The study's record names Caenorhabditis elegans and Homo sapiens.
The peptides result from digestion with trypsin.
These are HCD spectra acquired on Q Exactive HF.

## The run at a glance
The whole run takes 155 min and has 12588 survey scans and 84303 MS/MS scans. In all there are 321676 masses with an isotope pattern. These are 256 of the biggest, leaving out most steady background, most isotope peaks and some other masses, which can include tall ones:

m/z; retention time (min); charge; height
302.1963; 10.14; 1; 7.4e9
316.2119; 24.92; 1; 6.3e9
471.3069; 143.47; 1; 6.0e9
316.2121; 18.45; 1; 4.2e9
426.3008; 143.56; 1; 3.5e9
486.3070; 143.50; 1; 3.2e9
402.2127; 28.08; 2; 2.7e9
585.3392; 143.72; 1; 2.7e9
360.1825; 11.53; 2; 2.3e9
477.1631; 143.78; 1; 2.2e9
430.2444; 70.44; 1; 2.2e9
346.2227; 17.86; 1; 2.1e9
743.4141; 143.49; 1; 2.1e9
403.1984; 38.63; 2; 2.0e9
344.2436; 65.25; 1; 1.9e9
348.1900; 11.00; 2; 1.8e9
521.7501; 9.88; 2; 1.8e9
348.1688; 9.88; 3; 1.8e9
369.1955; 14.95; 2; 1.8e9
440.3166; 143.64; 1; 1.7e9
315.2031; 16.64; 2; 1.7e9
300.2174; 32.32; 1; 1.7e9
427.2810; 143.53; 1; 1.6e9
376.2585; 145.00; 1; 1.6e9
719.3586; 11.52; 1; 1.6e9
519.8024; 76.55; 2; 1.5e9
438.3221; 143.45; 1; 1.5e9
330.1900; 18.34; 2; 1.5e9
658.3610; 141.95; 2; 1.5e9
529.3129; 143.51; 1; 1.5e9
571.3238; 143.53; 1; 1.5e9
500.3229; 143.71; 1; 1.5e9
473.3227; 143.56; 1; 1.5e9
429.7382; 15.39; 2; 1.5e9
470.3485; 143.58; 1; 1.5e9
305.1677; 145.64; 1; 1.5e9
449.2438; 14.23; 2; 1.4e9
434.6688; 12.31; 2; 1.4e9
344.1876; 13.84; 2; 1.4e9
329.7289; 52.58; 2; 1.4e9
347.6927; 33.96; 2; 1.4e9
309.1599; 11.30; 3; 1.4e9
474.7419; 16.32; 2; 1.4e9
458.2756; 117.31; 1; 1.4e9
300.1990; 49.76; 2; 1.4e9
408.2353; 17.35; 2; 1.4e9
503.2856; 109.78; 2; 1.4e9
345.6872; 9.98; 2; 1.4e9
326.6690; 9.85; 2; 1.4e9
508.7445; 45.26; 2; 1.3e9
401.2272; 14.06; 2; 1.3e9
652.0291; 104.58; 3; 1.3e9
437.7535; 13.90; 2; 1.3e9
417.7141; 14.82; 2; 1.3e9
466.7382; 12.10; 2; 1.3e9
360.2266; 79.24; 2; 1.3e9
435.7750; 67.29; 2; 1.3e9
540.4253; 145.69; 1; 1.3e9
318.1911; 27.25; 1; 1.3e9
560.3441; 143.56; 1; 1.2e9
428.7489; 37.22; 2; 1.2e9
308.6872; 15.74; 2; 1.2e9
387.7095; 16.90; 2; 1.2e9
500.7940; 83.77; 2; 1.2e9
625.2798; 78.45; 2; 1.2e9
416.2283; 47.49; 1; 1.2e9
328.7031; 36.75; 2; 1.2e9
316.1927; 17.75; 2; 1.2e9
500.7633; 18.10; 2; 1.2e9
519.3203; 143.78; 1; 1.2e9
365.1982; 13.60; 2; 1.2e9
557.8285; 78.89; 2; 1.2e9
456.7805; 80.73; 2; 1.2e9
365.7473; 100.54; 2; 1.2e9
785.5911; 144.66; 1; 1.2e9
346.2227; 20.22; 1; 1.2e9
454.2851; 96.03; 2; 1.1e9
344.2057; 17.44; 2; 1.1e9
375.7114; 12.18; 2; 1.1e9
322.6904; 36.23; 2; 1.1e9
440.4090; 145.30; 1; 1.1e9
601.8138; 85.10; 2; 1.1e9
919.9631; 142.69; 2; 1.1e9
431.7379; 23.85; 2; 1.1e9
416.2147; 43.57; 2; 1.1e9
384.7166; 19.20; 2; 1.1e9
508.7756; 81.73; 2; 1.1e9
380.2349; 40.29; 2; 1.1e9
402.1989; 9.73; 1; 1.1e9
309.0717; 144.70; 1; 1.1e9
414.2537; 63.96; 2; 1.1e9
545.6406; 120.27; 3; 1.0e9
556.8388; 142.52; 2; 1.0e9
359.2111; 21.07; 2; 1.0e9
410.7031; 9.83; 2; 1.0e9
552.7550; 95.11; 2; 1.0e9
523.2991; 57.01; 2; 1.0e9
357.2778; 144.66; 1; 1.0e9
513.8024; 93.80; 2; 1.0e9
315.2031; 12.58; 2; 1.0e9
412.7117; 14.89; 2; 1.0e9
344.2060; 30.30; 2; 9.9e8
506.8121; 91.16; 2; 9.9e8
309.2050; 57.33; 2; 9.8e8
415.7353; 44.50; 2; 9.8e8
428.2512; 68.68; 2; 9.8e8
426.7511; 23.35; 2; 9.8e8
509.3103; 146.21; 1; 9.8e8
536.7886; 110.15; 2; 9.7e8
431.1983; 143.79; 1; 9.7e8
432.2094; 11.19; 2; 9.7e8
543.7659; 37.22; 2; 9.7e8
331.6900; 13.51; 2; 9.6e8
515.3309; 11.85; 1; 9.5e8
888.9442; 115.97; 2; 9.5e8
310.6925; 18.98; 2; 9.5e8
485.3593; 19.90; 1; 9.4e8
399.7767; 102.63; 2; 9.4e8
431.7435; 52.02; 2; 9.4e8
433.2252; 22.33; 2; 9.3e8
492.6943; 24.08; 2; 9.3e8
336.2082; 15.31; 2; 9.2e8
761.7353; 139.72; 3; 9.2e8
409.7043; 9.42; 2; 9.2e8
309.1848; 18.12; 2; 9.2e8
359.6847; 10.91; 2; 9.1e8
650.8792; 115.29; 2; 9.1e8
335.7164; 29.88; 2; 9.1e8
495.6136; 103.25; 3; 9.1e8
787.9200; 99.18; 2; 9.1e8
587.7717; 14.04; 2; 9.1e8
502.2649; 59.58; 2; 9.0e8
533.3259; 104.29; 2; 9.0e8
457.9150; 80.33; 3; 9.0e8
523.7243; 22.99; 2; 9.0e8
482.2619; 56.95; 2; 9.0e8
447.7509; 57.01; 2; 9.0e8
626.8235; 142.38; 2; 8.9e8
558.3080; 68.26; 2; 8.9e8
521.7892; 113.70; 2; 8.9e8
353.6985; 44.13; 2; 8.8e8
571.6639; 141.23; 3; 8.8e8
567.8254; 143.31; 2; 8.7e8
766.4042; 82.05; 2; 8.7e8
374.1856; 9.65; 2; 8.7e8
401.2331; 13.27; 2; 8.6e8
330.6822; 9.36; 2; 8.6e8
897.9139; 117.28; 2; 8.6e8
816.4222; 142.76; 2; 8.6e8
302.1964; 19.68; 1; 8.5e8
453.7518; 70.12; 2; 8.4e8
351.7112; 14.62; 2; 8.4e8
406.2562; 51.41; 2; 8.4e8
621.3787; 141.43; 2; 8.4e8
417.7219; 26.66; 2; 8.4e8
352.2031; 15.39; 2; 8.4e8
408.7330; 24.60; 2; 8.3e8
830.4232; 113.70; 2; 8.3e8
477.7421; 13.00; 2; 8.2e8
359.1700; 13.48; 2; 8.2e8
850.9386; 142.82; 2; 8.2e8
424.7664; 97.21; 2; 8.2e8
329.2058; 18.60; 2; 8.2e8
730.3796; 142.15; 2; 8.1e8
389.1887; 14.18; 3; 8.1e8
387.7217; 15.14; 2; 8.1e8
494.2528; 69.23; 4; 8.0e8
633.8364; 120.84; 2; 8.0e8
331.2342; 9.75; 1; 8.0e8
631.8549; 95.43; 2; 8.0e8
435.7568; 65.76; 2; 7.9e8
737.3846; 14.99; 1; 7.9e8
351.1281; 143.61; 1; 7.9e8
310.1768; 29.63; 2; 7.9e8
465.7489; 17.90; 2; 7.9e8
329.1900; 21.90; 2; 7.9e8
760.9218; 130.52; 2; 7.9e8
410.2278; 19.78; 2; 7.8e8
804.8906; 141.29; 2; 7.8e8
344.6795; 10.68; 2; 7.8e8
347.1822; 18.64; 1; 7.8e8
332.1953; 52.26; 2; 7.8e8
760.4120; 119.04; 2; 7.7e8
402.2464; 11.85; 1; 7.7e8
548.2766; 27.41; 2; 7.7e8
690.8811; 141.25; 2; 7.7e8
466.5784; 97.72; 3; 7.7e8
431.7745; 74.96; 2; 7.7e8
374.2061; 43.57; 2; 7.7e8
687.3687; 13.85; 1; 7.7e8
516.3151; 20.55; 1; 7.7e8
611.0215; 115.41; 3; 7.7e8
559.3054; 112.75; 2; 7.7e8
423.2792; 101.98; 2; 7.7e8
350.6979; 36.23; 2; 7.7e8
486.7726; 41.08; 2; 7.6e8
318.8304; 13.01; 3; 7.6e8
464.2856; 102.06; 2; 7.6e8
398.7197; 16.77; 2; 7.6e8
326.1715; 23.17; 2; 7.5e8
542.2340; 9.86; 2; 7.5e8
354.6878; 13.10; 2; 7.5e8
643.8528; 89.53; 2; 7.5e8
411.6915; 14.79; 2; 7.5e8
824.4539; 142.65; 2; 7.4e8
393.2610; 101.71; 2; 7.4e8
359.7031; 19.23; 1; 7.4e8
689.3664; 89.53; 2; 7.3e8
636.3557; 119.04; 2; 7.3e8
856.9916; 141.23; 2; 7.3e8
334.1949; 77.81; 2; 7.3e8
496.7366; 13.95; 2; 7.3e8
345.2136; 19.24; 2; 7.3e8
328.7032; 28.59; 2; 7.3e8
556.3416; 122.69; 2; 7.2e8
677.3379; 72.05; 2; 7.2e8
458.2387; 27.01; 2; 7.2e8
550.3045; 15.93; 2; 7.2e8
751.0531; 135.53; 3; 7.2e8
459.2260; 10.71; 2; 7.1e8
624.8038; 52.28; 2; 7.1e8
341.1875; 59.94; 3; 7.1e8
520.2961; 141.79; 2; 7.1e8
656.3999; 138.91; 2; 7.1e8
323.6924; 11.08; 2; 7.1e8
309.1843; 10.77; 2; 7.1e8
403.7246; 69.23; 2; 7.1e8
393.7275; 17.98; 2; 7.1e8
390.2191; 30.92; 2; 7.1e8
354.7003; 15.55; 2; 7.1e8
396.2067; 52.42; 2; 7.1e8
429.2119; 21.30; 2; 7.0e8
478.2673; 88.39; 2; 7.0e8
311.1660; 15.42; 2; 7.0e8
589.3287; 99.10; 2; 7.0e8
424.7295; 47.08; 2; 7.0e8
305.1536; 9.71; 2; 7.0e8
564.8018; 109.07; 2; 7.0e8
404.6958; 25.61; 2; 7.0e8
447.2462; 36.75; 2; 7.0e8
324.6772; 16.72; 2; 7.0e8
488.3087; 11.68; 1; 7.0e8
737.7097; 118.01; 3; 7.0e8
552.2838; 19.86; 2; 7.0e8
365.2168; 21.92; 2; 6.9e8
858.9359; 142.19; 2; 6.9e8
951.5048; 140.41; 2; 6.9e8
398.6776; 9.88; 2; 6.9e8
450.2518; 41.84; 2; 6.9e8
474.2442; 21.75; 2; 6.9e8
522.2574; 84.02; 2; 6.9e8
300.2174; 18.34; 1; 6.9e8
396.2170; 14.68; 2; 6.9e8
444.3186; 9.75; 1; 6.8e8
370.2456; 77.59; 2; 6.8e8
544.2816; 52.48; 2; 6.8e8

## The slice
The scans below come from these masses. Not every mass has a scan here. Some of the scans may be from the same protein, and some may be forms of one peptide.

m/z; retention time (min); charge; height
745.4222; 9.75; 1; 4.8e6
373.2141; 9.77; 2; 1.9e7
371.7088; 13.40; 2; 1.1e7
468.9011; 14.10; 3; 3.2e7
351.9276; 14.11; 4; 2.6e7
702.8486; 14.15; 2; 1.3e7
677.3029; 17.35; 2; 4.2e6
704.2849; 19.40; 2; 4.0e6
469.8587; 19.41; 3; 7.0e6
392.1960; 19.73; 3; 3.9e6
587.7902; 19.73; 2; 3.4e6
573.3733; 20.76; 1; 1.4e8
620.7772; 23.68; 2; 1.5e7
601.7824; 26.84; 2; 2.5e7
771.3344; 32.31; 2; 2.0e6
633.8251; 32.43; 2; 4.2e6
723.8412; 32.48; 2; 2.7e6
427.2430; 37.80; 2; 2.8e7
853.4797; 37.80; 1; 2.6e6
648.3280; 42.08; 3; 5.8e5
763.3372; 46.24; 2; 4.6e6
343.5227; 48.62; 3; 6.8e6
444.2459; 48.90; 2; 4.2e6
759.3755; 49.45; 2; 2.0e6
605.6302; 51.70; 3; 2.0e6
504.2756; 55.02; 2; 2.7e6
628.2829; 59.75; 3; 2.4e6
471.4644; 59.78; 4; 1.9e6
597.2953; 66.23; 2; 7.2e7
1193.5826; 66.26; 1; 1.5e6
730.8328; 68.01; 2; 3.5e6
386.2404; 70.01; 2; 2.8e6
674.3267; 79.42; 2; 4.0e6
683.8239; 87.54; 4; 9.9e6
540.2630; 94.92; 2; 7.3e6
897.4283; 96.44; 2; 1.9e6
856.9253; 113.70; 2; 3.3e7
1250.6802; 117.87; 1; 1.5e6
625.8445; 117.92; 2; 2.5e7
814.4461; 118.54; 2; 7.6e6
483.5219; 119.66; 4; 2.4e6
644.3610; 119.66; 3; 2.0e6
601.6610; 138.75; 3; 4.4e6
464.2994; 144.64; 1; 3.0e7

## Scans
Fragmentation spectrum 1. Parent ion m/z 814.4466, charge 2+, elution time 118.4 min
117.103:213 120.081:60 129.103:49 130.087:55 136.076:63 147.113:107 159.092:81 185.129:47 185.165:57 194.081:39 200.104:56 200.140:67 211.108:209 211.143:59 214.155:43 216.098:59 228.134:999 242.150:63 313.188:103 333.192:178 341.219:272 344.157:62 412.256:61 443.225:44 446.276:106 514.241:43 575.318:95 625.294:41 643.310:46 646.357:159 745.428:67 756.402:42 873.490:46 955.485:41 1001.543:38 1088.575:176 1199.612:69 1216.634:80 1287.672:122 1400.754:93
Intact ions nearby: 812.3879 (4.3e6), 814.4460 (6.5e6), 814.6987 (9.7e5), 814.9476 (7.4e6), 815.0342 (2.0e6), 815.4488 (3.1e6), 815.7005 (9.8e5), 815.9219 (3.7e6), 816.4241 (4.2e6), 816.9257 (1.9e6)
Fragment ions: b2 at 228.134, b3 at 341.219, b2-NH3 at 211.108, y2 at 333.192, y9 at 1088.575, y5 at 646.357, y11 at 1287.672, y1 at 147.113, y3 at 446.276, int QLA at 313.188, y4 at 575.318, y12 at 1400.754, imm. W at 159.092, y10 at 1216.634, y10-NH3 at 1199.612, y6 at 745.428, a2 at 200.140, int QL at 242.150, int QSQ at 344.157, b4 at 412.256, int QS at 216.098, int AQ at 200.104, y1-NH3 at 130.087, y1-H2O at 129.103, int LA at 185.129, y7 at 873.490, int SQQV at 443.225, int QL-CO at 214.155, y13-NH3^2 at 756.402, y8 at 1001.543
What it could be: {"VQLAQSQQVAELWK": "high, 99%"}

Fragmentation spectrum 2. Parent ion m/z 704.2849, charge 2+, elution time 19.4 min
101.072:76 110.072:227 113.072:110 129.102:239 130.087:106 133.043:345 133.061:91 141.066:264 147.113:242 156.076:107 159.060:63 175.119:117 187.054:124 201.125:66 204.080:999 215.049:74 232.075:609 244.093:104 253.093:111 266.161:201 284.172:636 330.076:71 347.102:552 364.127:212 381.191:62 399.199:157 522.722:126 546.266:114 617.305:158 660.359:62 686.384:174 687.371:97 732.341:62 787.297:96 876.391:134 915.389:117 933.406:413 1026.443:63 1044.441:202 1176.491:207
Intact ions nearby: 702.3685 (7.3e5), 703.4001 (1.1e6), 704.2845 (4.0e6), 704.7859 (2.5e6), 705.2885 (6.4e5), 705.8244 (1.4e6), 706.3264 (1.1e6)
Fragment ions: a2 at 204.080, y2 at 284.172, b2 at 232.075, b3 at 347.102, y9 at 933.406, a1 at 133.043, y1 at 147.113, y1-H2O at 129.102, imm. H at 110.072, y11 at 1176.491, y10-NH3 at 1044.441, y2-H2O at 266.161, y5 at 617.305, y3 at 399.199, y8 at 876.391, y10-NH3^2 at 522.722, y9-H2O at 915.389, y4 at 546.266, int DH at 253.093, y1-NH3 at 130.087, int DQ at 244.093, imm. Q at 101.072, y3-H2O at 381.191
What it could be: {"C[+57.0215]ADQGGSDAFDHK": "high, 99%"}

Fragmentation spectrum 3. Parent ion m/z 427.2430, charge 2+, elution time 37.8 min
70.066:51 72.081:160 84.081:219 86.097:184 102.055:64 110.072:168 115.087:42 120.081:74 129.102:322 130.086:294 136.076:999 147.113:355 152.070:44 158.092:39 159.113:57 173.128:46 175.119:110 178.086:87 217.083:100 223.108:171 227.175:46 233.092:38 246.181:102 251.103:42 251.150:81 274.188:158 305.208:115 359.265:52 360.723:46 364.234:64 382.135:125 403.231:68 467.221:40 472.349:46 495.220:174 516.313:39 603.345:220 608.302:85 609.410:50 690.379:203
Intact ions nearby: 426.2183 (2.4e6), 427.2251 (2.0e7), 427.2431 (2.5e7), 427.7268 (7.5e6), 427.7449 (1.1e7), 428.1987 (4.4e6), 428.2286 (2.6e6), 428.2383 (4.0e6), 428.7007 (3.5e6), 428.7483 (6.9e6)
Fragment ions: y1 at 147.113, y1-H2O at 129.102, y1-NH3 at 130.086, imm. K-NH3 at 84.081, imm. L/I at 86.097, b4 at 495.220, imm. H at 110.072, imm. V at 72.081, y2 at 246.181, b5 at 608.302, a1 at 102.055, y3 at 359.265, a4 at 467.221
What it could be: {"ELDHLVK": "fairly high, 85%"}

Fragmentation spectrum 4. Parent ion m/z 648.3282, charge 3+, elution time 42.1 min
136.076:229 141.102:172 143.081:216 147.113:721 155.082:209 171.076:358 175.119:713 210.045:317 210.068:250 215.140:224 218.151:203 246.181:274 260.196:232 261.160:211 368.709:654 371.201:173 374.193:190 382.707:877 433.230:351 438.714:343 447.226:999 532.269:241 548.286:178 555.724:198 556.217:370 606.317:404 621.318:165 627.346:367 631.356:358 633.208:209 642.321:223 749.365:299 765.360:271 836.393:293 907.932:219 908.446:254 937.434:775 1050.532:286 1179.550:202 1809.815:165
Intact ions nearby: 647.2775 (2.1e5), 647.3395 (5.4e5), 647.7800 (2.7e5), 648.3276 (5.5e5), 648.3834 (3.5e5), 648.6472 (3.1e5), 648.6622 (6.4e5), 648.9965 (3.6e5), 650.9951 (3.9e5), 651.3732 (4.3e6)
Fragment ions: b8^2 at 447.226, b7^2 at 382.707, y8 at 937.434, y1 at 147.113, b6 at 627.346, b8-NH3^2 at 438.714, y6 at 749.365, y7 at 836.393, y9 at 1050.532, y2 at 260.196, int IT at 215.140, prec-H2O^3 at 642.321, y16^2 at 907.932, y10 at 1179.550, b7-NH3^2 at 374.193, y4 at 548.286
What it could be: {"KGELQAHEITSSNC[+57.0215]QIK": "high, 99%"}

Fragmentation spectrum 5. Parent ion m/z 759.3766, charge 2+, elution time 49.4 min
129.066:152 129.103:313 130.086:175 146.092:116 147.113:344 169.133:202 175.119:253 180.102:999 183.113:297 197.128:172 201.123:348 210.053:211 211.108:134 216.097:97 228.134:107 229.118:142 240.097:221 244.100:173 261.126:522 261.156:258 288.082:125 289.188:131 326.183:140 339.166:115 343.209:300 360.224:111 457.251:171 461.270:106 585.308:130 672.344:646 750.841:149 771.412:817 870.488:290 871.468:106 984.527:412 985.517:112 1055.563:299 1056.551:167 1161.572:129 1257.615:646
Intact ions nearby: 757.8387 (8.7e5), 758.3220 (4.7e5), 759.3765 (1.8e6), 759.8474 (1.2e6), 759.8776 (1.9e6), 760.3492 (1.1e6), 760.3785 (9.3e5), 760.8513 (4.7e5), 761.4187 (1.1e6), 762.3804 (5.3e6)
Fragment ions: y7 at 771.412, y12 at 1257.615, y6 at 672.344, b2 at 261.126, y9 at 984.527, y3 at 343.209, y10 at 1055.563, y8 at 870.488, y1 at 175.119, b2-CH4SO at 197.128, y4 at 457.251, y3-NH3 at 326.183, y5 at 585.308, int SQ at 216.097
What it could be: {"LM[+15.9949]SDANVVSQNPAR": "high, 99%"}

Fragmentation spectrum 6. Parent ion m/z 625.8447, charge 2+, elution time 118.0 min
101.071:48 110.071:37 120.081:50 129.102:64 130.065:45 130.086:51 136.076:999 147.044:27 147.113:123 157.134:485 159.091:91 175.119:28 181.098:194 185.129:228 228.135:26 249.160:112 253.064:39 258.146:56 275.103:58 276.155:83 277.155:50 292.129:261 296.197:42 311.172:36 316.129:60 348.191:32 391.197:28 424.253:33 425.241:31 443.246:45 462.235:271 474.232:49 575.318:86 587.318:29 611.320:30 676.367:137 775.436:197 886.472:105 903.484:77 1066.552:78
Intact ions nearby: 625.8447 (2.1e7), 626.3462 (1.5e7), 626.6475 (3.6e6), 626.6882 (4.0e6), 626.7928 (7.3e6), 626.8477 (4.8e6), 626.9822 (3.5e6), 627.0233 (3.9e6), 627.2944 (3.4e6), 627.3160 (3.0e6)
Fragment ions: imm. Y at 136.076, a2 at 157.134, y3 at 462.235, int YQ at 292.129, b2 at 185.129, y6 at 775.436, b6 at 676.367, y1 at 147.113, int LY-CO at 249.160, y7-NH3 at 886.472, imm. W at 159.091, b5 at 575.318, y2 at 276.155, y8 at 1066.552, y1-H2O at 129.102, int WE at 316.129, y2-H2O at 258.146, y1-NH3 at 130.086, int LY at 277.155, imm. Q at 101.071, y7-H2O^2 at 443.246, b3 at 348.191, int YQV at 391.197, int QV at 228.135
What it could be: {"ALYQVTIWEK": "high, 99%"}

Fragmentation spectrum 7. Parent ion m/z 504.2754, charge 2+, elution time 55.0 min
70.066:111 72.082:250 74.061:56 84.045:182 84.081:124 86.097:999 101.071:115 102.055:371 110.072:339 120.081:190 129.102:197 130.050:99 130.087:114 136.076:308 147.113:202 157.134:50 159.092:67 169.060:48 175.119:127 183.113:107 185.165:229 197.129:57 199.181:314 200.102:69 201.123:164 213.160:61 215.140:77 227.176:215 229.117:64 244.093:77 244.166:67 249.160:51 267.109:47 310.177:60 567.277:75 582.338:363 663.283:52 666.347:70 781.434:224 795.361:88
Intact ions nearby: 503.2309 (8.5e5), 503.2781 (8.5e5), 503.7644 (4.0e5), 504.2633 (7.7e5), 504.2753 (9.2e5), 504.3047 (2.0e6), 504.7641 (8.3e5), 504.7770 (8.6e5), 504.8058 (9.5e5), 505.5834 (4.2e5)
Fragment ions: imm. L/I at 86.097, a1 at 102.055, imm. Y at 136.076, imm. V at 72.082, int VL-CO at 185.165, y1 at 147.113, y1-H2O at 129.102, imm. E-H2O at 84.045, a2 at 201.123, imm. K-NH3 at 84.081, imm. Q at 101.071, y1-NH3 at 130.087, y4 at 567.277, y5 at 666.347, b2 at 229.117, int VL at 213.160, y2 at 310.177
What it could be: {"EVLVEQYK": "high, 98%"}

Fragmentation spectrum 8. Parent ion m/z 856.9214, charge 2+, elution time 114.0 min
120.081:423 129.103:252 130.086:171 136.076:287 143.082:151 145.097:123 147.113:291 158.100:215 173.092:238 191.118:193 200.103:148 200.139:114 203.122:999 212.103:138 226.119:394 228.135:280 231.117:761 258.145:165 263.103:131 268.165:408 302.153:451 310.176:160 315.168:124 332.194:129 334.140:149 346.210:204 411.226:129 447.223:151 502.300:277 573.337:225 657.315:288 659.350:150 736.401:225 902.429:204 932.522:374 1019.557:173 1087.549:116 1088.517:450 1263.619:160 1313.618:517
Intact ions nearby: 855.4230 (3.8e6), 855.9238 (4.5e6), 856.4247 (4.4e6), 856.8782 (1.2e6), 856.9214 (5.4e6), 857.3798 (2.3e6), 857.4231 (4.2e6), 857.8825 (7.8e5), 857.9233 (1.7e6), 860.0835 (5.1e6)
Fragment ions: y10 at 1313.618, y8 at 1088.517, imm. F at 120.081, b3-H2O at 268.165, y1 at 147.113, y10^2 at 657.315, imm. Y at 136.076, y1-H2O at 129.103, b2 at 173.092, y7 at 902.429, y1-NH3 at 130.086, y2 at 310.176, y5 at 659.350, y3 at 411.226, a2 at 145.097
What it could be: {"ATLNPQWNETFTYK": "high, 99%"}
Likely also present: MVAFDESPVYAGVAQK (2+), giving b2 at 231.117, b3 at 302.153, y3 at 346.210, y5 at 502.300, y6 at 573.337, y7 at 736.401, y9 at 932.522, y10 at 1019.557, y12 at 1263.619

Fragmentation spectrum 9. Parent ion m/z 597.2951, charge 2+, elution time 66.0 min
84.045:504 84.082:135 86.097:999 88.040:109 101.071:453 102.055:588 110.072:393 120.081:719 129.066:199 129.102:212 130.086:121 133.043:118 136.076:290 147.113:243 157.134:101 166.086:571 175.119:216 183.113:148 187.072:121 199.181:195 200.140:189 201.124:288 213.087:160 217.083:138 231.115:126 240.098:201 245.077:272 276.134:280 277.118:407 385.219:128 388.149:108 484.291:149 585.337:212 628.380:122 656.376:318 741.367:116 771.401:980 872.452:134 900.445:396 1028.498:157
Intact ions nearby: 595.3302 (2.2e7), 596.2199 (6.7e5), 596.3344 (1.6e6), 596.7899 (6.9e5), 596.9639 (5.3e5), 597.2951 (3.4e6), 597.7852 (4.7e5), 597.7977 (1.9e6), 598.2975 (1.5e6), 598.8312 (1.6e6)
Fragment ions: imm. L/I at 86.097, b7 at 771.401, imm. F at 120.081, imm. E at 102.055, y1 at 166.086, imm. E-H2O at 84.045, imm. Q at 101.071, y2-NH3 at 277.118, b8 at 900.445, b6 at 656.376, int VT at 201.124, y2-H2O at 276.134, int DE at 245.077, b5 at 585.337, b9 at 1028.498, b4 at 484.291, int VT-H2O at 183.113, int DE-CO at 217.083, a8 at 872.452, b3 at 385.219, a6 at 628.380, int AD at 187.072, imm. D at 88.040
What it could be: {"IRDVTADEQF": "high, 99%"}

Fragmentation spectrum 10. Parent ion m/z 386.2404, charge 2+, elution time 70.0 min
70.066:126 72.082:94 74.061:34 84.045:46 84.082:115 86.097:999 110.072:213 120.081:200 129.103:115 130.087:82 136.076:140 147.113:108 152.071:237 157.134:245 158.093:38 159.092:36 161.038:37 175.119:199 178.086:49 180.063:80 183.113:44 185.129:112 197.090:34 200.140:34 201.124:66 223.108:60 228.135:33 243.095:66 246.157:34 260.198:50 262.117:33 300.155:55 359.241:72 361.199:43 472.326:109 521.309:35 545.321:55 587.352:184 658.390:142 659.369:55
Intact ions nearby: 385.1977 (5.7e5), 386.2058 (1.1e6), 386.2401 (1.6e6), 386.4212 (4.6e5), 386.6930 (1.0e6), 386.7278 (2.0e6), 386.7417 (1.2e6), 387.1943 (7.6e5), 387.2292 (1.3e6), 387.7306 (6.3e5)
Fragment ions: imm. L/I at 86.097, a2 at 157.134, y1 at 175.119, y5 at 587.352, y6 at 658.390, b2 at 185.129, y4 at 472.326, y3 at 359.241, b3 at 300.155, y1-NH3 at 158.093, y2 at 246.157
What it could be: {"LADIIAR": "low, 50%", "LADLLAR": "low, 50%"}

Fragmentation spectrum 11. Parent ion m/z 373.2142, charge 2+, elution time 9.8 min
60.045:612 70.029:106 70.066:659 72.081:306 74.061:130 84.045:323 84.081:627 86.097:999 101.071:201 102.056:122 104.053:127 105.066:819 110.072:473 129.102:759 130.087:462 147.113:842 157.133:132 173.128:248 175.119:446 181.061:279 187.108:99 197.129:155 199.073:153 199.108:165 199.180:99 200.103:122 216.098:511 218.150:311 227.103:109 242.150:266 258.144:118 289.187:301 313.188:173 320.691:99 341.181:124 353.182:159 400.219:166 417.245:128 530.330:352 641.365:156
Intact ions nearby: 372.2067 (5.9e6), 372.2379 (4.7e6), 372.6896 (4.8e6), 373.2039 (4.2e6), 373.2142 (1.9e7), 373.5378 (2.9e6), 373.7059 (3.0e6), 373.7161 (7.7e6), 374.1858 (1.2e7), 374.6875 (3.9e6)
Fragment ions: imm. L/I at 86.097, y1 at 147.113, y1-H2O at 129.102, imm. K-NH3 at 84.081, a1 at 60.045, b2 at 216.098, y1-NH3 at 130.087, y5 at 530.330, imm. Q-NH3 at 84.045, y2 at 218.150, y3 at 289.187, int QL at 242.150, imm. Q at 101.071, int LQA at 313.188, y4-NH3 at 400.219, y6-NH3 at 641.365, b2-NH3 at 199.073, y4 at 417.245, int QA at 200.103
What it could be: {"SQLQAAK": "fairly high, 95%"}

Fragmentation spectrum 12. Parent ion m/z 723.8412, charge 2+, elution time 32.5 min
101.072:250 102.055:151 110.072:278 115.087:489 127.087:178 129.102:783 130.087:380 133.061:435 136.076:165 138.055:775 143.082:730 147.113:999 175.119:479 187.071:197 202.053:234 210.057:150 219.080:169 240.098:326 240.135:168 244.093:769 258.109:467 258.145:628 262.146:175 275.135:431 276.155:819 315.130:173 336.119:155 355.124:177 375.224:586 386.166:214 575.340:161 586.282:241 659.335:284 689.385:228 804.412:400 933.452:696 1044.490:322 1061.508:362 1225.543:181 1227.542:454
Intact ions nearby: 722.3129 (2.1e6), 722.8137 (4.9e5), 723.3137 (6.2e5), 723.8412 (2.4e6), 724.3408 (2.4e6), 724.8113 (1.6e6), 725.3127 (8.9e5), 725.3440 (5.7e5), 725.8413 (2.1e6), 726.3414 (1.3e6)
Fragment ions: y1 at 147.113, y2 at 276.155, y1-H2O at 129.102, int DQ at 244.093, b2 at 143.082, y8 at 933.452, y2-H2O at 258.145, y3 at 375.224, a2 at 115.087, b3 at 258.109, y7 at 804.412, y1-NH3 at 130.087, y9 at 1061.508, b3-H2O at 240.098, y9-NH3 at 1044.490, imm. Q at 101.072, y10-H2O^2 at 586.282, y6 at 689.385, b4 at 386.166, int AD at 187.071, int ADQ at 315.130, y5 at 575.340, imm. E at 102.055
What it could be: {"AADQQEDNSLVEK": "high, 99%"}

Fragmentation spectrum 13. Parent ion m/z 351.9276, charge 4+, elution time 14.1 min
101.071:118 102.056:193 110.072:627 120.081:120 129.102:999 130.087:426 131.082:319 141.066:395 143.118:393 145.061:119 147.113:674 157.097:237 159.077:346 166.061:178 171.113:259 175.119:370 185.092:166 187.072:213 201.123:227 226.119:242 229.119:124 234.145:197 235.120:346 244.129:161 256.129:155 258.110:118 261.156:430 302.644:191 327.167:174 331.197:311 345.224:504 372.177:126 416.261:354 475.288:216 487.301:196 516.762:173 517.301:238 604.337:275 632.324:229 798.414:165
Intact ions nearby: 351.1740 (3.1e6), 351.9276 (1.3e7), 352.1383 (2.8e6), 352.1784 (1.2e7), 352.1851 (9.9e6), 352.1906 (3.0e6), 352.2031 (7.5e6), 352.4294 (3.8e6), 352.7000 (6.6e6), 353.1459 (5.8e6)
Fragment ions: y1-H2O at 129.102, y1 at 147.113, imm. H at 110.072, y2 at 261.156, y1-NH3 at 130.087, a2 at 143.118, y2^2 at 131.082, b2 at 171.113, imm. E at 102.056, y9^2 at 516.762, y7 at 798.414, y2-NH3 at 244.129, int PHH at 372.177
What it could be: {"VASDPHHASEINK": "fairly high, 90%"}

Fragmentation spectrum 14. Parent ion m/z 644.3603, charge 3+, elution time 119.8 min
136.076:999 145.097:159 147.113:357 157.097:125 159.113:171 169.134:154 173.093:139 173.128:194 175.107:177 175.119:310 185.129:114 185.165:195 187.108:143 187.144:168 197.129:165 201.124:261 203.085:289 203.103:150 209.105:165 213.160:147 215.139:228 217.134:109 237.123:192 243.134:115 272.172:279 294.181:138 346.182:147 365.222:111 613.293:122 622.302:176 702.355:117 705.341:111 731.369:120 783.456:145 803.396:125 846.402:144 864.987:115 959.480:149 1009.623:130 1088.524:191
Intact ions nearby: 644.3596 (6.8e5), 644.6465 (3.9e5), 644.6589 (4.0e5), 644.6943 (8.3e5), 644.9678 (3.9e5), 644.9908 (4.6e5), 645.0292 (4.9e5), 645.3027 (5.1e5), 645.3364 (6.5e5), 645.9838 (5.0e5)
Fragment ions: imm. Y at 136.076, y1 at 147.113, a2 at 175.107, b2 at 203.103, y13^2 at 783.456, y8 at 1009.623, y14^2 at 864.987
What it could be: {"TTYSLNLEHELITLRK": "fairly high, 90%"}

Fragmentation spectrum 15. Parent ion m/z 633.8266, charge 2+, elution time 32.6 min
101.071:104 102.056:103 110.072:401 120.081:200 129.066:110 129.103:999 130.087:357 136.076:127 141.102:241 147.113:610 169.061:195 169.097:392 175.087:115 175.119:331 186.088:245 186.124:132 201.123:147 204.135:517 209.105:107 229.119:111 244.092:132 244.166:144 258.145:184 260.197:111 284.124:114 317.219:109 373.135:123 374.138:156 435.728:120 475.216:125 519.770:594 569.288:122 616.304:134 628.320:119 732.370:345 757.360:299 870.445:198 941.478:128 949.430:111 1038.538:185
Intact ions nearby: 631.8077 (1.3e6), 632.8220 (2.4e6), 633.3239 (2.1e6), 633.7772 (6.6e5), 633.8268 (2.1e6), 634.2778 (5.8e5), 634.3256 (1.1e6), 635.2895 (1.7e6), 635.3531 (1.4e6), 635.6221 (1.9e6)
Fragment ions: y9^2 at 519.770, imm. H at 110.072, y1 at 175.119, y6 at 757.360, y7 at 870.445, y9 at 1038.538, a2 at 201.123, y8 at 941.478, y7^2 at 435.728, y5 at 628.320, int DPA at 284.124, b2 at 229.119, imm. Q at 101.071, imm. E at 102.056
What it could be: {"IDPAIEQHTSR": "high, 99%"}

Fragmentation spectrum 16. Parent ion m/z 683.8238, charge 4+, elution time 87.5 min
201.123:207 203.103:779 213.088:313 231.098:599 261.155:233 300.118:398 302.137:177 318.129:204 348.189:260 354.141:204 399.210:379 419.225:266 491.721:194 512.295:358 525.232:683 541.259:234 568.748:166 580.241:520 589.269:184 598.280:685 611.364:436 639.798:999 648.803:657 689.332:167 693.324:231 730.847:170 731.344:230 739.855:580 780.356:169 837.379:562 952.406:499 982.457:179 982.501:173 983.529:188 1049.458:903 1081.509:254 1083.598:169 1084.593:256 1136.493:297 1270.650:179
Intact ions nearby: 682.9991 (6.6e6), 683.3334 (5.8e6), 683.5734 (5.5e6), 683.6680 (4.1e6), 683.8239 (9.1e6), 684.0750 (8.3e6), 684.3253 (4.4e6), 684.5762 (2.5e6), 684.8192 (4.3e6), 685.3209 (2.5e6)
Fragment ions: no ion series assigned
What it could be: none found
A peptide near this m/z would explain some peaks: TESVDVM[+15.9949]DATGSNIVLSHR (3+), giving b2 at 231.098, b3 at 318.129, y3 at 399.210, y4 at 512.295, y5 at 611.364, y10 at 1083.598

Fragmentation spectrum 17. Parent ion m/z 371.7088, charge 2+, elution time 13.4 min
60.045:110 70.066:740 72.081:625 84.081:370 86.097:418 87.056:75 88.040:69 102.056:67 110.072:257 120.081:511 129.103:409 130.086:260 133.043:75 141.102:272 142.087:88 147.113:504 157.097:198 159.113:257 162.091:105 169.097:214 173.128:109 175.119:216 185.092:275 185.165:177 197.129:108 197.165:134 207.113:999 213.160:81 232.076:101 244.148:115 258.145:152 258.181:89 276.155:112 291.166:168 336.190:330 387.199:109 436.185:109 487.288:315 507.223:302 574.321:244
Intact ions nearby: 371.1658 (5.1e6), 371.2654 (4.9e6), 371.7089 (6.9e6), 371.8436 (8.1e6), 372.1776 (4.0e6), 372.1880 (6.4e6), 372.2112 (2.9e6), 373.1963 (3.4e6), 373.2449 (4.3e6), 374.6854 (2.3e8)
Fragment ions: imm. P at 70.066, imm. V at 72.081, y1 at 147.113, y1-H2O at 129.103, imm. K-NH3 at 84.081, y7^2 at 336.190, y5 at 487.288, a2 at 141.102, y1-NH3 at 130.086, y6 at 574.321, b2 at 169.097, y3 at 291.166, y5^2 at 244.148, imm. S at 60.045
What it could be: {"APSPVGSK": "high, 99%"}

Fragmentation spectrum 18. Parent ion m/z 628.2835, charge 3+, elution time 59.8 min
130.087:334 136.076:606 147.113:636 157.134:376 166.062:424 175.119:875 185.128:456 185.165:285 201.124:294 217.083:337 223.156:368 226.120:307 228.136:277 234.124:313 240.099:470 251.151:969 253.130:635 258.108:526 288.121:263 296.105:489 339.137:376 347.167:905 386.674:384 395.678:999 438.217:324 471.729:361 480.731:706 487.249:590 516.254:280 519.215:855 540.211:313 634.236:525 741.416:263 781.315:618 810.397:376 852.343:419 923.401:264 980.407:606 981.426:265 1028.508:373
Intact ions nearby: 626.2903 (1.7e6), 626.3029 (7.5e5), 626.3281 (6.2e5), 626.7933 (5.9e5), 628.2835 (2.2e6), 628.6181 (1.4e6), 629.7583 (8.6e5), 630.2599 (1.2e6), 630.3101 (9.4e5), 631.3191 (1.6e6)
Fragment ions: b7^2 at 395.678, b2 at 251.151, y3 at 347.167, y1 at 175.119, y5 at 519.215, b9^2 at 480.731, y7 at 781.315, y10 at 980.407, y6 at 634.236, y8 at 852.343, b7-H2O^2 at 386.674, a2 at 223.156, b9-H2O^2 at 471.729, b10^2 at 516.254, int TGE at 288.121
What it could be: {"LHTGEHDLGAAFDGDGDR": "high, 99%"}

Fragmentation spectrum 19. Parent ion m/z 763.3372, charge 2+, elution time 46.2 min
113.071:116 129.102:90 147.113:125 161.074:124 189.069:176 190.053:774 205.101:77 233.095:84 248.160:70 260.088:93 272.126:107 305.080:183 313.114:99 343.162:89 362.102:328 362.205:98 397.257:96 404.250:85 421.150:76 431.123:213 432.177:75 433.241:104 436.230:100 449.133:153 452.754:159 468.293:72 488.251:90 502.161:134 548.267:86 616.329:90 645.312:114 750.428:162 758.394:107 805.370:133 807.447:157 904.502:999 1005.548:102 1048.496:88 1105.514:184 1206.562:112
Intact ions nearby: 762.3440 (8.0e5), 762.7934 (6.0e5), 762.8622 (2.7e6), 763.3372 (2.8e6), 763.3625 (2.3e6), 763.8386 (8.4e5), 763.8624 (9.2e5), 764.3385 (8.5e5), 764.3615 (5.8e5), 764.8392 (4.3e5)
Fragment ions: y11 at 1105.514, b2 at 189.069, y7 at 805.370, y1 at 147.113, a2 at 161.074, y12 at 1206.562, y4 at 433.241, y3 at 362.205, y1-H2O at 129.102, y10 at 1048.496, y5 at 548.267
What it could be: {"GMMTGGSVEQDASQK": "high, 99%"}

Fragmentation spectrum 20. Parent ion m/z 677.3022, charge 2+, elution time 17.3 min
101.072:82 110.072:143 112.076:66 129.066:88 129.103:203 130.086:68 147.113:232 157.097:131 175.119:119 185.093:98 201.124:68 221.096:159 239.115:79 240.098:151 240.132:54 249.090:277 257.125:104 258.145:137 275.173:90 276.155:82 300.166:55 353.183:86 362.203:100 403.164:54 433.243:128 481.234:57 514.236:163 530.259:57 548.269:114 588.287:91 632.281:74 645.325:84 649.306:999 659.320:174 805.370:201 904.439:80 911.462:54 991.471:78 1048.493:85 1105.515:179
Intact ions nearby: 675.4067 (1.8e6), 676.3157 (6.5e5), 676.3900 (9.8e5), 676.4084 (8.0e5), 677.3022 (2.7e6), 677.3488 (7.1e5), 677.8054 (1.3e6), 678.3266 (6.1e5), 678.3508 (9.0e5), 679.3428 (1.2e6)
Against scan 19, the neutral mass is about 172.07 Da lighter. Shared peaks include scan 19's y1, y3, y4, y5, y7, y10 and y11.
Fragment ions: b2 at 249.090, y1 at 147.113, y1-H2O at 129.103, y7 at 805.370, y11 at 1105.515, a2 at 221.096, y2-NH3 at 258.145, y4 at 433.243, y5 at 548.269, y3 at 362.203, b2-CH4SO at 185.093, y2 at 275.173, y10 at 1048.493, imm. Q at 101.072, y8 at 904.439, y9 at 991.471, y1-NH3 at 130.086, y5-H2O at 530.259
What it could be: {"M[+15.9949]TGGSVEQDASQK": "high, 99%"}

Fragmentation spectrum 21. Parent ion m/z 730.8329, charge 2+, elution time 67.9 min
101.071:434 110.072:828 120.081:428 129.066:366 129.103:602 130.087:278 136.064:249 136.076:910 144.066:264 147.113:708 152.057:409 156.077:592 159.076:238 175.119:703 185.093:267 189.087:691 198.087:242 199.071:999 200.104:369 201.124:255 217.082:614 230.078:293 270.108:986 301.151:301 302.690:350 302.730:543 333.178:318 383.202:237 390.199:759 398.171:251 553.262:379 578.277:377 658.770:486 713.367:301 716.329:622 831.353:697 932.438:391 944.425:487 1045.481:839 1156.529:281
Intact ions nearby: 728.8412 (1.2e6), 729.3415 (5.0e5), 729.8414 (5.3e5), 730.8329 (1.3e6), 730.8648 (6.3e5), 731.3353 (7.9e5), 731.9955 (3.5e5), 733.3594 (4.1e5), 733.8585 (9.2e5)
Fragment ions: b2-H2O at 199.071, b3-H2O at 270.108, imm. Y at 136.076, y9 at 1045.481, y4 at 390.199, y1 at 147.113, y7 at 831.353, a2 at 189.087, y6 at 716.329, b2 at 217.082, y1-H2O at 129.103, imm. Q at 101.071, y5 at 553.262, int AQ at 200.104, y3 at 333.178, int TAQ at 301.151, y1-NH3 at 130.087, b4-H2O at 398.171
What it could be: {"DTAQTLDYYGGEK": "high, 99%"}

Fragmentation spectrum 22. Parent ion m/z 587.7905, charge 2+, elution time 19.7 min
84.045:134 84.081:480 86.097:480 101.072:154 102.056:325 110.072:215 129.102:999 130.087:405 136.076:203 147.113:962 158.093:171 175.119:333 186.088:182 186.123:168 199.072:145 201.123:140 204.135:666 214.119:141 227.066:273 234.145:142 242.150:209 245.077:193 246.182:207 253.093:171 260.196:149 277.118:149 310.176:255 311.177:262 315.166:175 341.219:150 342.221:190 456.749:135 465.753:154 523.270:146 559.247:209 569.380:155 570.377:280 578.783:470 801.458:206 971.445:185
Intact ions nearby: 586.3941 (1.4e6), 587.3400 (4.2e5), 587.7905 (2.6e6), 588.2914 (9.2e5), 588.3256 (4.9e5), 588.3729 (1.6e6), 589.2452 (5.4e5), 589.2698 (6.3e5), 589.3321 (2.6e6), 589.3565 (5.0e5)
Fragment ions: y1-H2O at 129.102, y1 at 147.113, y2 at 204.135, imm. K-NH3 at 84.081, imm. L/I at 86.097, prec-H2O^2 at 578.783, y1-NH3 at 130.087, a1 at 102.056, b2-H2O at 227.066, y7 at 801.458, b2 at 245.077, b8 at 971.445, y3-H2O at 315.166, y2-H2O at 186.123, imm. Q at 101.072, y8^2 at 465.753, y9^2 at 523.270, y8-H2O^2 at 456.749, imm. E-H2O at 84.045
What it could be: {"EDEAQRIEGK": "high, 99%"}

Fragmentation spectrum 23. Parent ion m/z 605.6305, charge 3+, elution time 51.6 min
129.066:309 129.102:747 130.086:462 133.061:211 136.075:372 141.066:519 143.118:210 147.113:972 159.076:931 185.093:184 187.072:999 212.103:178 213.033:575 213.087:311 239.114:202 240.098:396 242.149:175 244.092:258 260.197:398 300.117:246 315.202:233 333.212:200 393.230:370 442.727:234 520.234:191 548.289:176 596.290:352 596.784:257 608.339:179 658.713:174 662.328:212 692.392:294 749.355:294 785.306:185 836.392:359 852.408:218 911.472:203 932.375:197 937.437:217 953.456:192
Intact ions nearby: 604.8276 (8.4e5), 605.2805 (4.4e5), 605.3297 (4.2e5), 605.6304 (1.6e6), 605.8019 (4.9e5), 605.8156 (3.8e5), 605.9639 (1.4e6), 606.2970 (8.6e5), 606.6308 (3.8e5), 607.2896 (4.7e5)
Against scan 4, the neutral mass is about 128.09 Da lighter. Recurring here: scan 4's y1, y2, y4, y6, y7 and y8.
Fragment ions: b2 at 187.072, y1 at 147.113, a2 at 159.076, y1-H2O at 129.102, y1-NH3 at 130.086, y2 at 260.197, y7 at 836.392, y6 at 749.355, y8 at 937.437, y5 at 662.328, y4 at 548.289
What it could be: {"GELQAHEITSSNC[+57.0215]QIK": "high, 99%"}

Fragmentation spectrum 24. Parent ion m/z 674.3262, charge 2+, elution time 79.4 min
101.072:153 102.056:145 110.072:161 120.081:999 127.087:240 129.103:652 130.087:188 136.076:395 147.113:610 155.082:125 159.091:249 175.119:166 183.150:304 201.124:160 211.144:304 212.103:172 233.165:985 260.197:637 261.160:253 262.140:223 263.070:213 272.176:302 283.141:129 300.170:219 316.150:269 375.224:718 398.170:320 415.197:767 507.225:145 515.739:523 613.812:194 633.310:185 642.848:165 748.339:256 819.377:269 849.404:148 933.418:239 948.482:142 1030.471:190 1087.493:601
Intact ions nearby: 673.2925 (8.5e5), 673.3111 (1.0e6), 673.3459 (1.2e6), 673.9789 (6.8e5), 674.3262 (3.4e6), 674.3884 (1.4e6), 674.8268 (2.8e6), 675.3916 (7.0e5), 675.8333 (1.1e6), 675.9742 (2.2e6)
Fragment ions: imm. F at 120.081, a2 at 233.165, y3 at 375.224, y1-H2O at 129.103, y1 at 147.113, y10 at 1087.493, y9^2 at 515.739, int PNAD at 398.170, y7 at 819.377, y6 at 748.339, b2 at 261.160, int GP-CO at 127.087, y8 at 933.418, y2 at 262.140, b3-H2O at 300.170, y9 at 1030.471, y1-NH3 at 130.087, y5 at 633.310, int PN at 212.103, imm. E at 102.056, y9-NH3^2 at 507.225, int PNA at 283.141, int GP at 155.082
What it could be: {"IFGPNADEELDK": "high, 99%"}

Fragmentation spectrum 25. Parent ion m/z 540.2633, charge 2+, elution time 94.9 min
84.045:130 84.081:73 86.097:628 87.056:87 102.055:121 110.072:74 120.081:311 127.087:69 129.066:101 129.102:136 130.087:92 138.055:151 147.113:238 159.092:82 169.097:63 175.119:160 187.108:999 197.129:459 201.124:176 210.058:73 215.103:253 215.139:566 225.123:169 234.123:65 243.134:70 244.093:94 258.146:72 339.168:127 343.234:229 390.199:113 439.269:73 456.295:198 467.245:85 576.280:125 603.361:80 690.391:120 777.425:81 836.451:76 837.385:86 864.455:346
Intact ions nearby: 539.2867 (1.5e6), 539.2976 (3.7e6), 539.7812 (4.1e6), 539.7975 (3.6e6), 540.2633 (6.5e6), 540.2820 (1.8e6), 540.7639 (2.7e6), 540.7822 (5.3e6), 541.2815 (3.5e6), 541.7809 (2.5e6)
Fragment ions: imm. L/I at 86.097, a2 at 215.139, imm. F at 120.081, y1 at 147.113, b2-H2O at 225.123, y1-H2O at 129.102, imm. E-H2O at 84.045, b3-H2O at 339.168, y4 at 576.280, a1 at 102.055, y3 at 390.199, y1-NH3 at 130.087, imm. N at 87.056, y6 at 837.385, imm. W at 159.092, imm. K-NH3 at 84.081, y2-H2O at 258.146, b2 at 243.134
What it could be: {"ELNFWNEK": "high, 98%"}

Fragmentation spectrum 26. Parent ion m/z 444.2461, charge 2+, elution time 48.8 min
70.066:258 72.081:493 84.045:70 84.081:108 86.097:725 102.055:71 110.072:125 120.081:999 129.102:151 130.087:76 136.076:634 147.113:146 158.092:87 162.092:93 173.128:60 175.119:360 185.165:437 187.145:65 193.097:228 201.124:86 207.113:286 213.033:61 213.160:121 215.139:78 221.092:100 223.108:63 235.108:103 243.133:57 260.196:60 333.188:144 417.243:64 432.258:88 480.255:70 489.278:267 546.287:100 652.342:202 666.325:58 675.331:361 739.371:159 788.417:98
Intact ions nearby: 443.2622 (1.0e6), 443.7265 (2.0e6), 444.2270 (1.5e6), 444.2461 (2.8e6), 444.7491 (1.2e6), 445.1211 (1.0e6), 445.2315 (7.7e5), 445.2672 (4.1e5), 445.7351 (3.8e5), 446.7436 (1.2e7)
Fragment ions: imm. L/I at 86.097, imm. V at 72.081, a2 at 185.165, y5 at 675.331, y1 at 175.119, b2 at 213.160, y4 at 546.287, y6 at 788.417, y1-NH3 at 158.092, imm. E at 102.055, imm. E-H2O at 84.045, y3 at 417.243
What it could be: {"VLEEIER": "very low, 35%", "VLEELER": "very low, 35%", "LVELEER": "very low, 15%"}
Likely also present: FSYGVASR (2+), giving b2 at 235.108, y3 at 333.188, y4 at 432.258, y5 at 489.278, y6 at 652.342, y7 at 739.371

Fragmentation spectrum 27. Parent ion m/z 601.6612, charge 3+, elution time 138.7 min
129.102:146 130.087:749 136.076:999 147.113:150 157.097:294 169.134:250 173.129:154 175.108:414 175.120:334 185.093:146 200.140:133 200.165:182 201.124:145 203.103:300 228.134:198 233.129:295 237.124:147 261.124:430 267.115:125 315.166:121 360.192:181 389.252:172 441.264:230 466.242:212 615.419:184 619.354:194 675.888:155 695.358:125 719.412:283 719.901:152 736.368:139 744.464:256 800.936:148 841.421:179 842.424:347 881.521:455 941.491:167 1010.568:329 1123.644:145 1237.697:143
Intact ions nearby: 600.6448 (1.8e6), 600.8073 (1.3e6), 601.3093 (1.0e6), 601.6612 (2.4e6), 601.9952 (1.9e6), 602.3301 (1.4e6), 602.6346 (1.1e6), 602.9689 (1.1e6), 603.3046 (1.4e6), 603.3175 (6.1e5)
Compared with scan 14, the neutral mass is about 128.10 Da lighter. Shared peaks include scan 14's b2. Shifted by that mass, divided by the ion's charge: that scan's y8 to 881.521 (y7 here), y13^2 to 719.412 (y12^2 here), y14^2 to 800.936 (y13^2 here).
Fragment ions: imm. Y at 136.076, y7 at 881.521, a2 at 175.108, y1 at 175.120, y8 at 1010.568, b2 at 203.103, y12^2 at 719.412, y6 at 744.464, y7^2 at 441.264, int LN at 228.134, y10^2 at 619.354, y5 at 615.419, y3 at 389.252, y11^2 at 675.888, int SL-CO at 173.129, y13^2 at 800.936, b2-H2O at 185.093, y9 at 1123.644, int SL at 201.124, y10 at 1237.697, int LN-CO at 200.140, int SLN at 315.166
What it could be: {"TTYSLNLEHELITLR": "high, 99%"}

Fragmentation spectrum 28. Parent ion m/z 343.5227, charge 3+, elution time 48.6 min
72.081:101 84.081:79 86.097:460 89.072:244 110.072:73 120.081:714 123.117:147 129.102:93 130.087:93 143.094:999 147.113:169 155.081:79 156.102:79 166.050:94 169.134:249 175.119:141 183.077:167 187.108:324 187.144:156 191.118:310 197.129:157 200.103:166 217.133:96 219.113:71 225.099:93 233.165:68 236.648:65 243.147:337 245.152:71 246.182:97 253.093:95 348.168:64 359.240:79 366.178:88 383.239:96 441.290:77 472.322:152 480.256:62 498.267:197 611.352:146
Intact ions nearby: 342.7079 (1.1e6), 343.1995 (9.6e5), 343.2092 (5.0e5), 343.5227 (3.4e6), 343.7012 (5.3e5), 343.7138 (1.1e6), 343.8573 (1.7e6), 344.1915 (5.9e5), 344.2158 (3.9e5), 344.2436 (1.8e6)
Fragment ions: imm. L/I at 86.097, b4 at 498.267, b2-H2O at 197.129, a2 at 187.144, b5 at 611.352, y1 at 175.119, b4-H2O at 480.256
What it could be: {"TIPWLENR": "low, 55%"}

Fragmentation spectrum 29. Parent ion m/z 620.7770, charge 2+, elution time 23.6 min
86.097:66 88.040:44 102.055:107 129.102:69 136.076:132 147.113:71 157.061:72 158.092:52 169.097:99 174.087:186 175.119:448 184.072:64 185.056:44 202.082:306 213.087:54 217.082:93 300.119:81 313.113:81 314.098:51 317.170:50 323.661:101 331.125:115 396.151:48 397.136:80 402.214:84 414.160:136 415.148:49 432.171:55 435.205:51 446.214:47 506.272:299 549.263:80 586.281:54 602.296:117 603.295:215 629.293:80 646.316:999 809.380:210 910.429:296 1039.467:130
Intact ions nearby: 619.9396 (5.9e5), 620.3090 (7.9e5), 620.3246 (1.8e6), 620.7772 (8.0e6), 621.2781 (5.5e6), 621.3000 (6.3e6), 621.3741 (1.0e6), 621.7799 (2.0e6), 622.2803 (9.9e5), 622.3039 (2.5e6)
Fragment ions: y6 at 646.316, y1 at 175.119, b2 at 202.082, y8 at 910.429, y7 at 809.380, a2 at 174.087, b4-H2O at 414.160, imm. Y at 136.076, y9 at 1039.467, b3 at 331.125, imm. E at 102.055, y6^2 at 323.661, int SE at 217.082, b3-H2O at 313.113, y6-NH3 at 629.293, y5 at 549.263, b2-H2O at 184.072, b4 at 432.171, y1-NH3 at 158.092, b3-NH3 at 314.098, b4-NH3 at 415.148, b2-NH3 at 185.056
What it could be: {"NSETYPGTSER": "high, 99%"}

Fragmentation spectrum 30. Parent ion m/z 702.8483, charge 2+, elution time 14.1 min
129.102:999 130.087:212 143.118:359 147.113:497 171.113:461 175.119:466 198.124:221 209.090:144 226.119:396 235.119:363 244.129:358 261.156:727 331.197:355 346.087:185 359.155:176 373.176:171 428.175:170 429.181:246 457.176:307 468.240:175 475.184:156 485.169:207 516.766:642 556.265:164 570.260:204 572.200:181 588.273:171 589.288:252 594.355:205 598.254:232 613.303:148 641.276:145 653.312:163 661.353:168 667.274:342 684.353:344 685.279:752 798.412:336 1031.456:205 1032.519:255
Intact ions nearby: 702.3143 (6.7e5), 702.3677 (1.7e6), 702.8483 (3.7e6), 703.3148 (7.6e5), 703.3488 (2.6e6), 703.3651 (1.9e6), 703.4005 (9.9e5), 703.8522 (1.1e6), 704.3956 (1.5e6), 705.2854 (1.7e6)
Same neutral mass as scan 13, at another charge and at about the same time. The peaks in common include that scan's b2, y1, y2, y7 and y9^2.
Fragment ions: y1-H2O at 129.102, y2 at 261.156, y9^2 at 516.766, y1 at 147.113, b2 at 171.113, a2 at 143.118, y2-NH3 at 244.129, y7 at 798.412, y9 at 1032.519, y1-NH3 at 130.087, b10 at 1031.456, y8^2 at 468.240, b4 at 373.176, y6 at 661.353, y12^2 at 653.312
What it could be: {"VASDPHHASEINK": "high, 99%"}

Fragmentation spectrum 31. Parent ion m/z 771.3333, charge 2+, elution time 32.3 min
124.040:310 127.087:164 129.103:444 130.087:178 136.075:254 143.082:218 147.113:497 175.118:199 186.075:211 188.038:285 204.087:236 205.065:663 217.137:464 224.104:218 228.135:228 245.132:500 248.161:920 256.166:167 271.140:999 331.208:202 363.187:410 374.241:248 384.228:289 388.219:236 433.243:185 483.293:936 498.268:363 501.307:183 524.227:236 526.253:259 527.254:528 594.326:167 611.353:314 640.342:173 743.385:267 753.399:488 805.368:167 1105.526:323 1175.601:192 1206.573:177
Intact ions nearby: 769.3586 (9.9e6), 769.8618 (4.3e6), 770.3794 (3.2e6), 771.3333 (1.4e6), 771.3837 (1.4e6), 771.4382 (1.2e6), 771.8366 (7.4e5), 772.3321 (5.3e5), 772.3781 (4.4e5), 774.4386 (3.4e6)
Against scan 19, the neutral mass is about 15.99 Da heavier. The peaks in common include scan 19's y1, y4, y7, y11 and y12. Moved by the same mass: that scan's b2 to 205.065.
Fragment ions: b2 at 205.065, y1 at 147.113, y1-H2O at 129.103, y11 at 1105.526, y4 at 433.243, y1-NH3 at 130.087, y12 at 1206.573, y7 at 805.368
What it could be: {"GM[+15.9949]MTGGSVEQDASQK": "fairly high, 90%"}

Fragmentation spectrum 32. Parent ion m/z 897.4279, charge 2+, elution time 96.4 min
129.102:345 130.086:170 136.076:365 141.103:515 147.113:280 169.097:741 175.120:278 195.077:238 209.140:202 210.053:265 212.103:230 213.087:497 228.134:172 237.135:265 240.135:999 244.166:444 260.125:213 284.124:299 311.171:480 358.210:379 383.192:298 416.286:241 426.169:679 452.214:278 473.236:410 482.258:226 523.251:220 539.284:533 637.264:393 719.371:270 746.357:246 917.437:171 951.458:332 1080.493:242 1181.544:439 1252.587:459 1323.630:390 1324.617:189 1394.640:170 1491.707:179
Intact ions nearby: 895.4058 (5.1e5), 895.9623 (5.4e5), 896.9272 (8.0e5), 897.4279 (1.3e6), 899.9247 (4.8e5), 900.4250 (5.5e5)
Fragment ions: int APA at 240.135, int AP at 169.097, int AP-CO at 141.103, b2-H2O at 213.087, int APAA at 311.171, y11 at 1252.587, y2 at 244.166, y10 at 1181.544, y4 at 473.236, y12 at 1323.630, y3 at 358.210, y1-H2O at 129.102, y8 at 951.458, b3-H2O at 284.124, y1 at 147.113, b5-H2O at 452.214, y6 at 719.371, y14^2 at 746.357, y9 at 1080.493, int NP at 212.103, b6-H2O at 523.251, y14 at 1491.707, y13 at 1394.640, y1-NH3 at 130.086
What it could be: {"ETAPAAATETMFVDNPK picked at isotope +1": "high, 99%"}

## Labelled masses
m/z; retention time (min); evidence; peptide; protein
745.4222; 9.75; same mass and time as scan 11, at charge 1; SQLQAAK; allo-1
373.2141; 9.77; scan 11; SQLQAAK; allo-1
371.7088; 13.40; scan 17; APSPVGSK; allo-1
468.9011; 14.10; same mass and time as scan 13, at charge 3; VASDPHHASEINK; nova-1
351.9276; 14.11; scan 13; VASDPHHASEINK; nova-1
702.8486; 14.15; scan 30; VASDPHHASEINK; nova-1
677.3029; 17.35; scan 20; M[+15.9949]TGGSVEQDASQK; cpi-2
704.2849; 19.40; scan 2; C[+57.0215]ADQGGSDAFDHK; nova-1
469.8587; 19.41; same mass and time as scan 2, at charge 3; C[+57.0215]ADQGGSDAFDHK; nova-1
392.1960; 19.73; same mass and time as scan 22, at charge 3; EDEAQRIEGK; pkc-2
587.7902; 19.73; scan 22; EDEAQRIEGK; pkc-2
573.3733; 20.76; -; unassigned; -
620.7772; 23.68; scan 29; NSETYPGTSER; nova-1
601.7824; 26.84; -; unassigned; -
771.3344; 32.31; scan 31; GM[+15.9949]MTGGSVEQDASQK; cpi-2
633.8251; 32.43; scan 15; IDPAIEQHTSR; tre-3
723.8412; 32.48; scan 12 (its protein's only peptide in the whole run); AADQQEDNSLVEK; srdf-3 (rests on one peptide)
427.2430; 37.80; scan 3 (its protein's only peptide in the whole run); ELDHLVK; orc-4 (rests on one peptide)
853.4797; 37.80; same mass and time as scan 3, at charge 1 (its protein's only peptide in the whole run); ELDHLVK; orc-4 (rests on one peptide)
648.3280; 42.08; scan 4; KGELQAHEITSSNC[+57.0215]QIK; cpi-2
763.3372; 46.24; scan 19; GMMTGGSVEQDASQK; cpi-2
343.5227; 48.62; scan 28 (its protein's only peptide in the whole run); TIPWLENR (uncertain); ACTN1 (or a close relative), if the peptide is right (rests on one peptide)
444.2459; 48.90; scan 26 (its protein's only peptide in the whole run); VLEEIER (only a guess); fcp-1 (or a close relative), if the peptide is right (rests on one peptide)
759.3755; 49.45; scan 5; LM[+15.9949]SDANVVSQNPAR; plk-1
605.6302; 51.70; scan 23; GELQAHEITSSNC[+57.0215]QIK; cpi-2
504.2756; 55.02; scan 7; EVLVEQYK; Gamma-glutamyltranspeptidase 1 (H2L0B7)
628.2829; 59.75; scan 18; LHTGEHDLGAAFDGDGDR; pgm-1
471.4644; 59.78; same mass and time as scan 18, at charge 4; LHTGEHDLGAAFDGDGDR; pgm-1
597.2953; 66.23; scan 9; IRDVTADEQF; cpi-2
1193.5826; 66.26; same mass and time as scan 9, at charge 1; IRDVTADEQF; cpi-2
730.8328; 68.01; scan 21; DTAQTLDYYGGEK; Gamma-glutamyltranspeptidase 1 (H2L0B7)
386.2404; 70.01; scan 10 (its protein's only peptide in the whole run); LADIIAR (I or L uncertain); NYNRIN (or a close relative) (rests on one peptide)
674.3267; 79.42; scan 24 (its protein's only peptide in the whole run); IFGPNADEELDK; 5-oxoprolinase (A0A9S2) (rests on one peptide)
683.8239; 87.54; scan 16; unassigned; -
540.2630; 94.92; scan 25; ELNFWNEK; tre-3
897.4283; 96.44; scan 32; ETAPAAATETMFVDNPK picked at isotope +1; Gamma-glutamyltranspeptidase 1 (H2L0B7)
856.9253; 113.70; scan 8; ATLNPQWNETFTYK; pkc-2
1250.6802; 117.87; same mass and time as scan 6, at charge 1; ALYQVTIWEK; cpi-2
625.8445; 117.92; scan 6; ALYQVTIWEK; cpi-2
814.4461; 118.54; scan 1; VQLAQSQQVAELWK; allo-1
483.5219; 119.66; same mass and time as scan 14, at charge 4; TTYSLNLEHELITLRK; allo-1
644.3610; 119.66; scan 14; TTYSLNLEHELITLRK; allo-1
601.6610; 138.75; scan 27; TTYSLNLEHELITLR; allo-1
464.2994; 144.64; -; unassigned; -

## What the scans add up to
- Scans 1, 11, 14, 17 and 27: 5 peptides of Allophagy receptor allo-1 (allo-1, Q9U389). These scans cover residues 54-61, 156-162, 221-234 and 311-326 of its 402 residues.
- Scans 2, 13, 29 and 30: 3 peptides of K Homology domain-containing protein (nova-1, A0A4V0ILI5). These scans cover residues 84-94, 120-132 and 211-223 of its 417 residues.
- Scans 4, 6, 9, 19, 20, 23 and 31: 6 peptides of Cystatin cpi-2 (cpi-2, G5ECM9). These scans cover residues 20-34, 90-106, 112-121 and 134-143 of its 143 residues.
- Scans 7, 21 and 32: 3 peptides of Gamma-glutamyltranspeptidase 1 (CELE_H14N18.4, H2L0B7). These scans cover residues 172-188, 431-443 and 605-612 of its 652 residues.
- Scans 8 and 22: 2 peptides of Protein kinase C-like 2 (pkc-2, P90980). These scans cover residues 11-20 and 220-233 of its 682 residues.
- Scans 15 and 25: 2 peptides of Trehalase (tre-3, F5GUD3). These scans cover residues 150-160 and 262-269 of its 608 residues.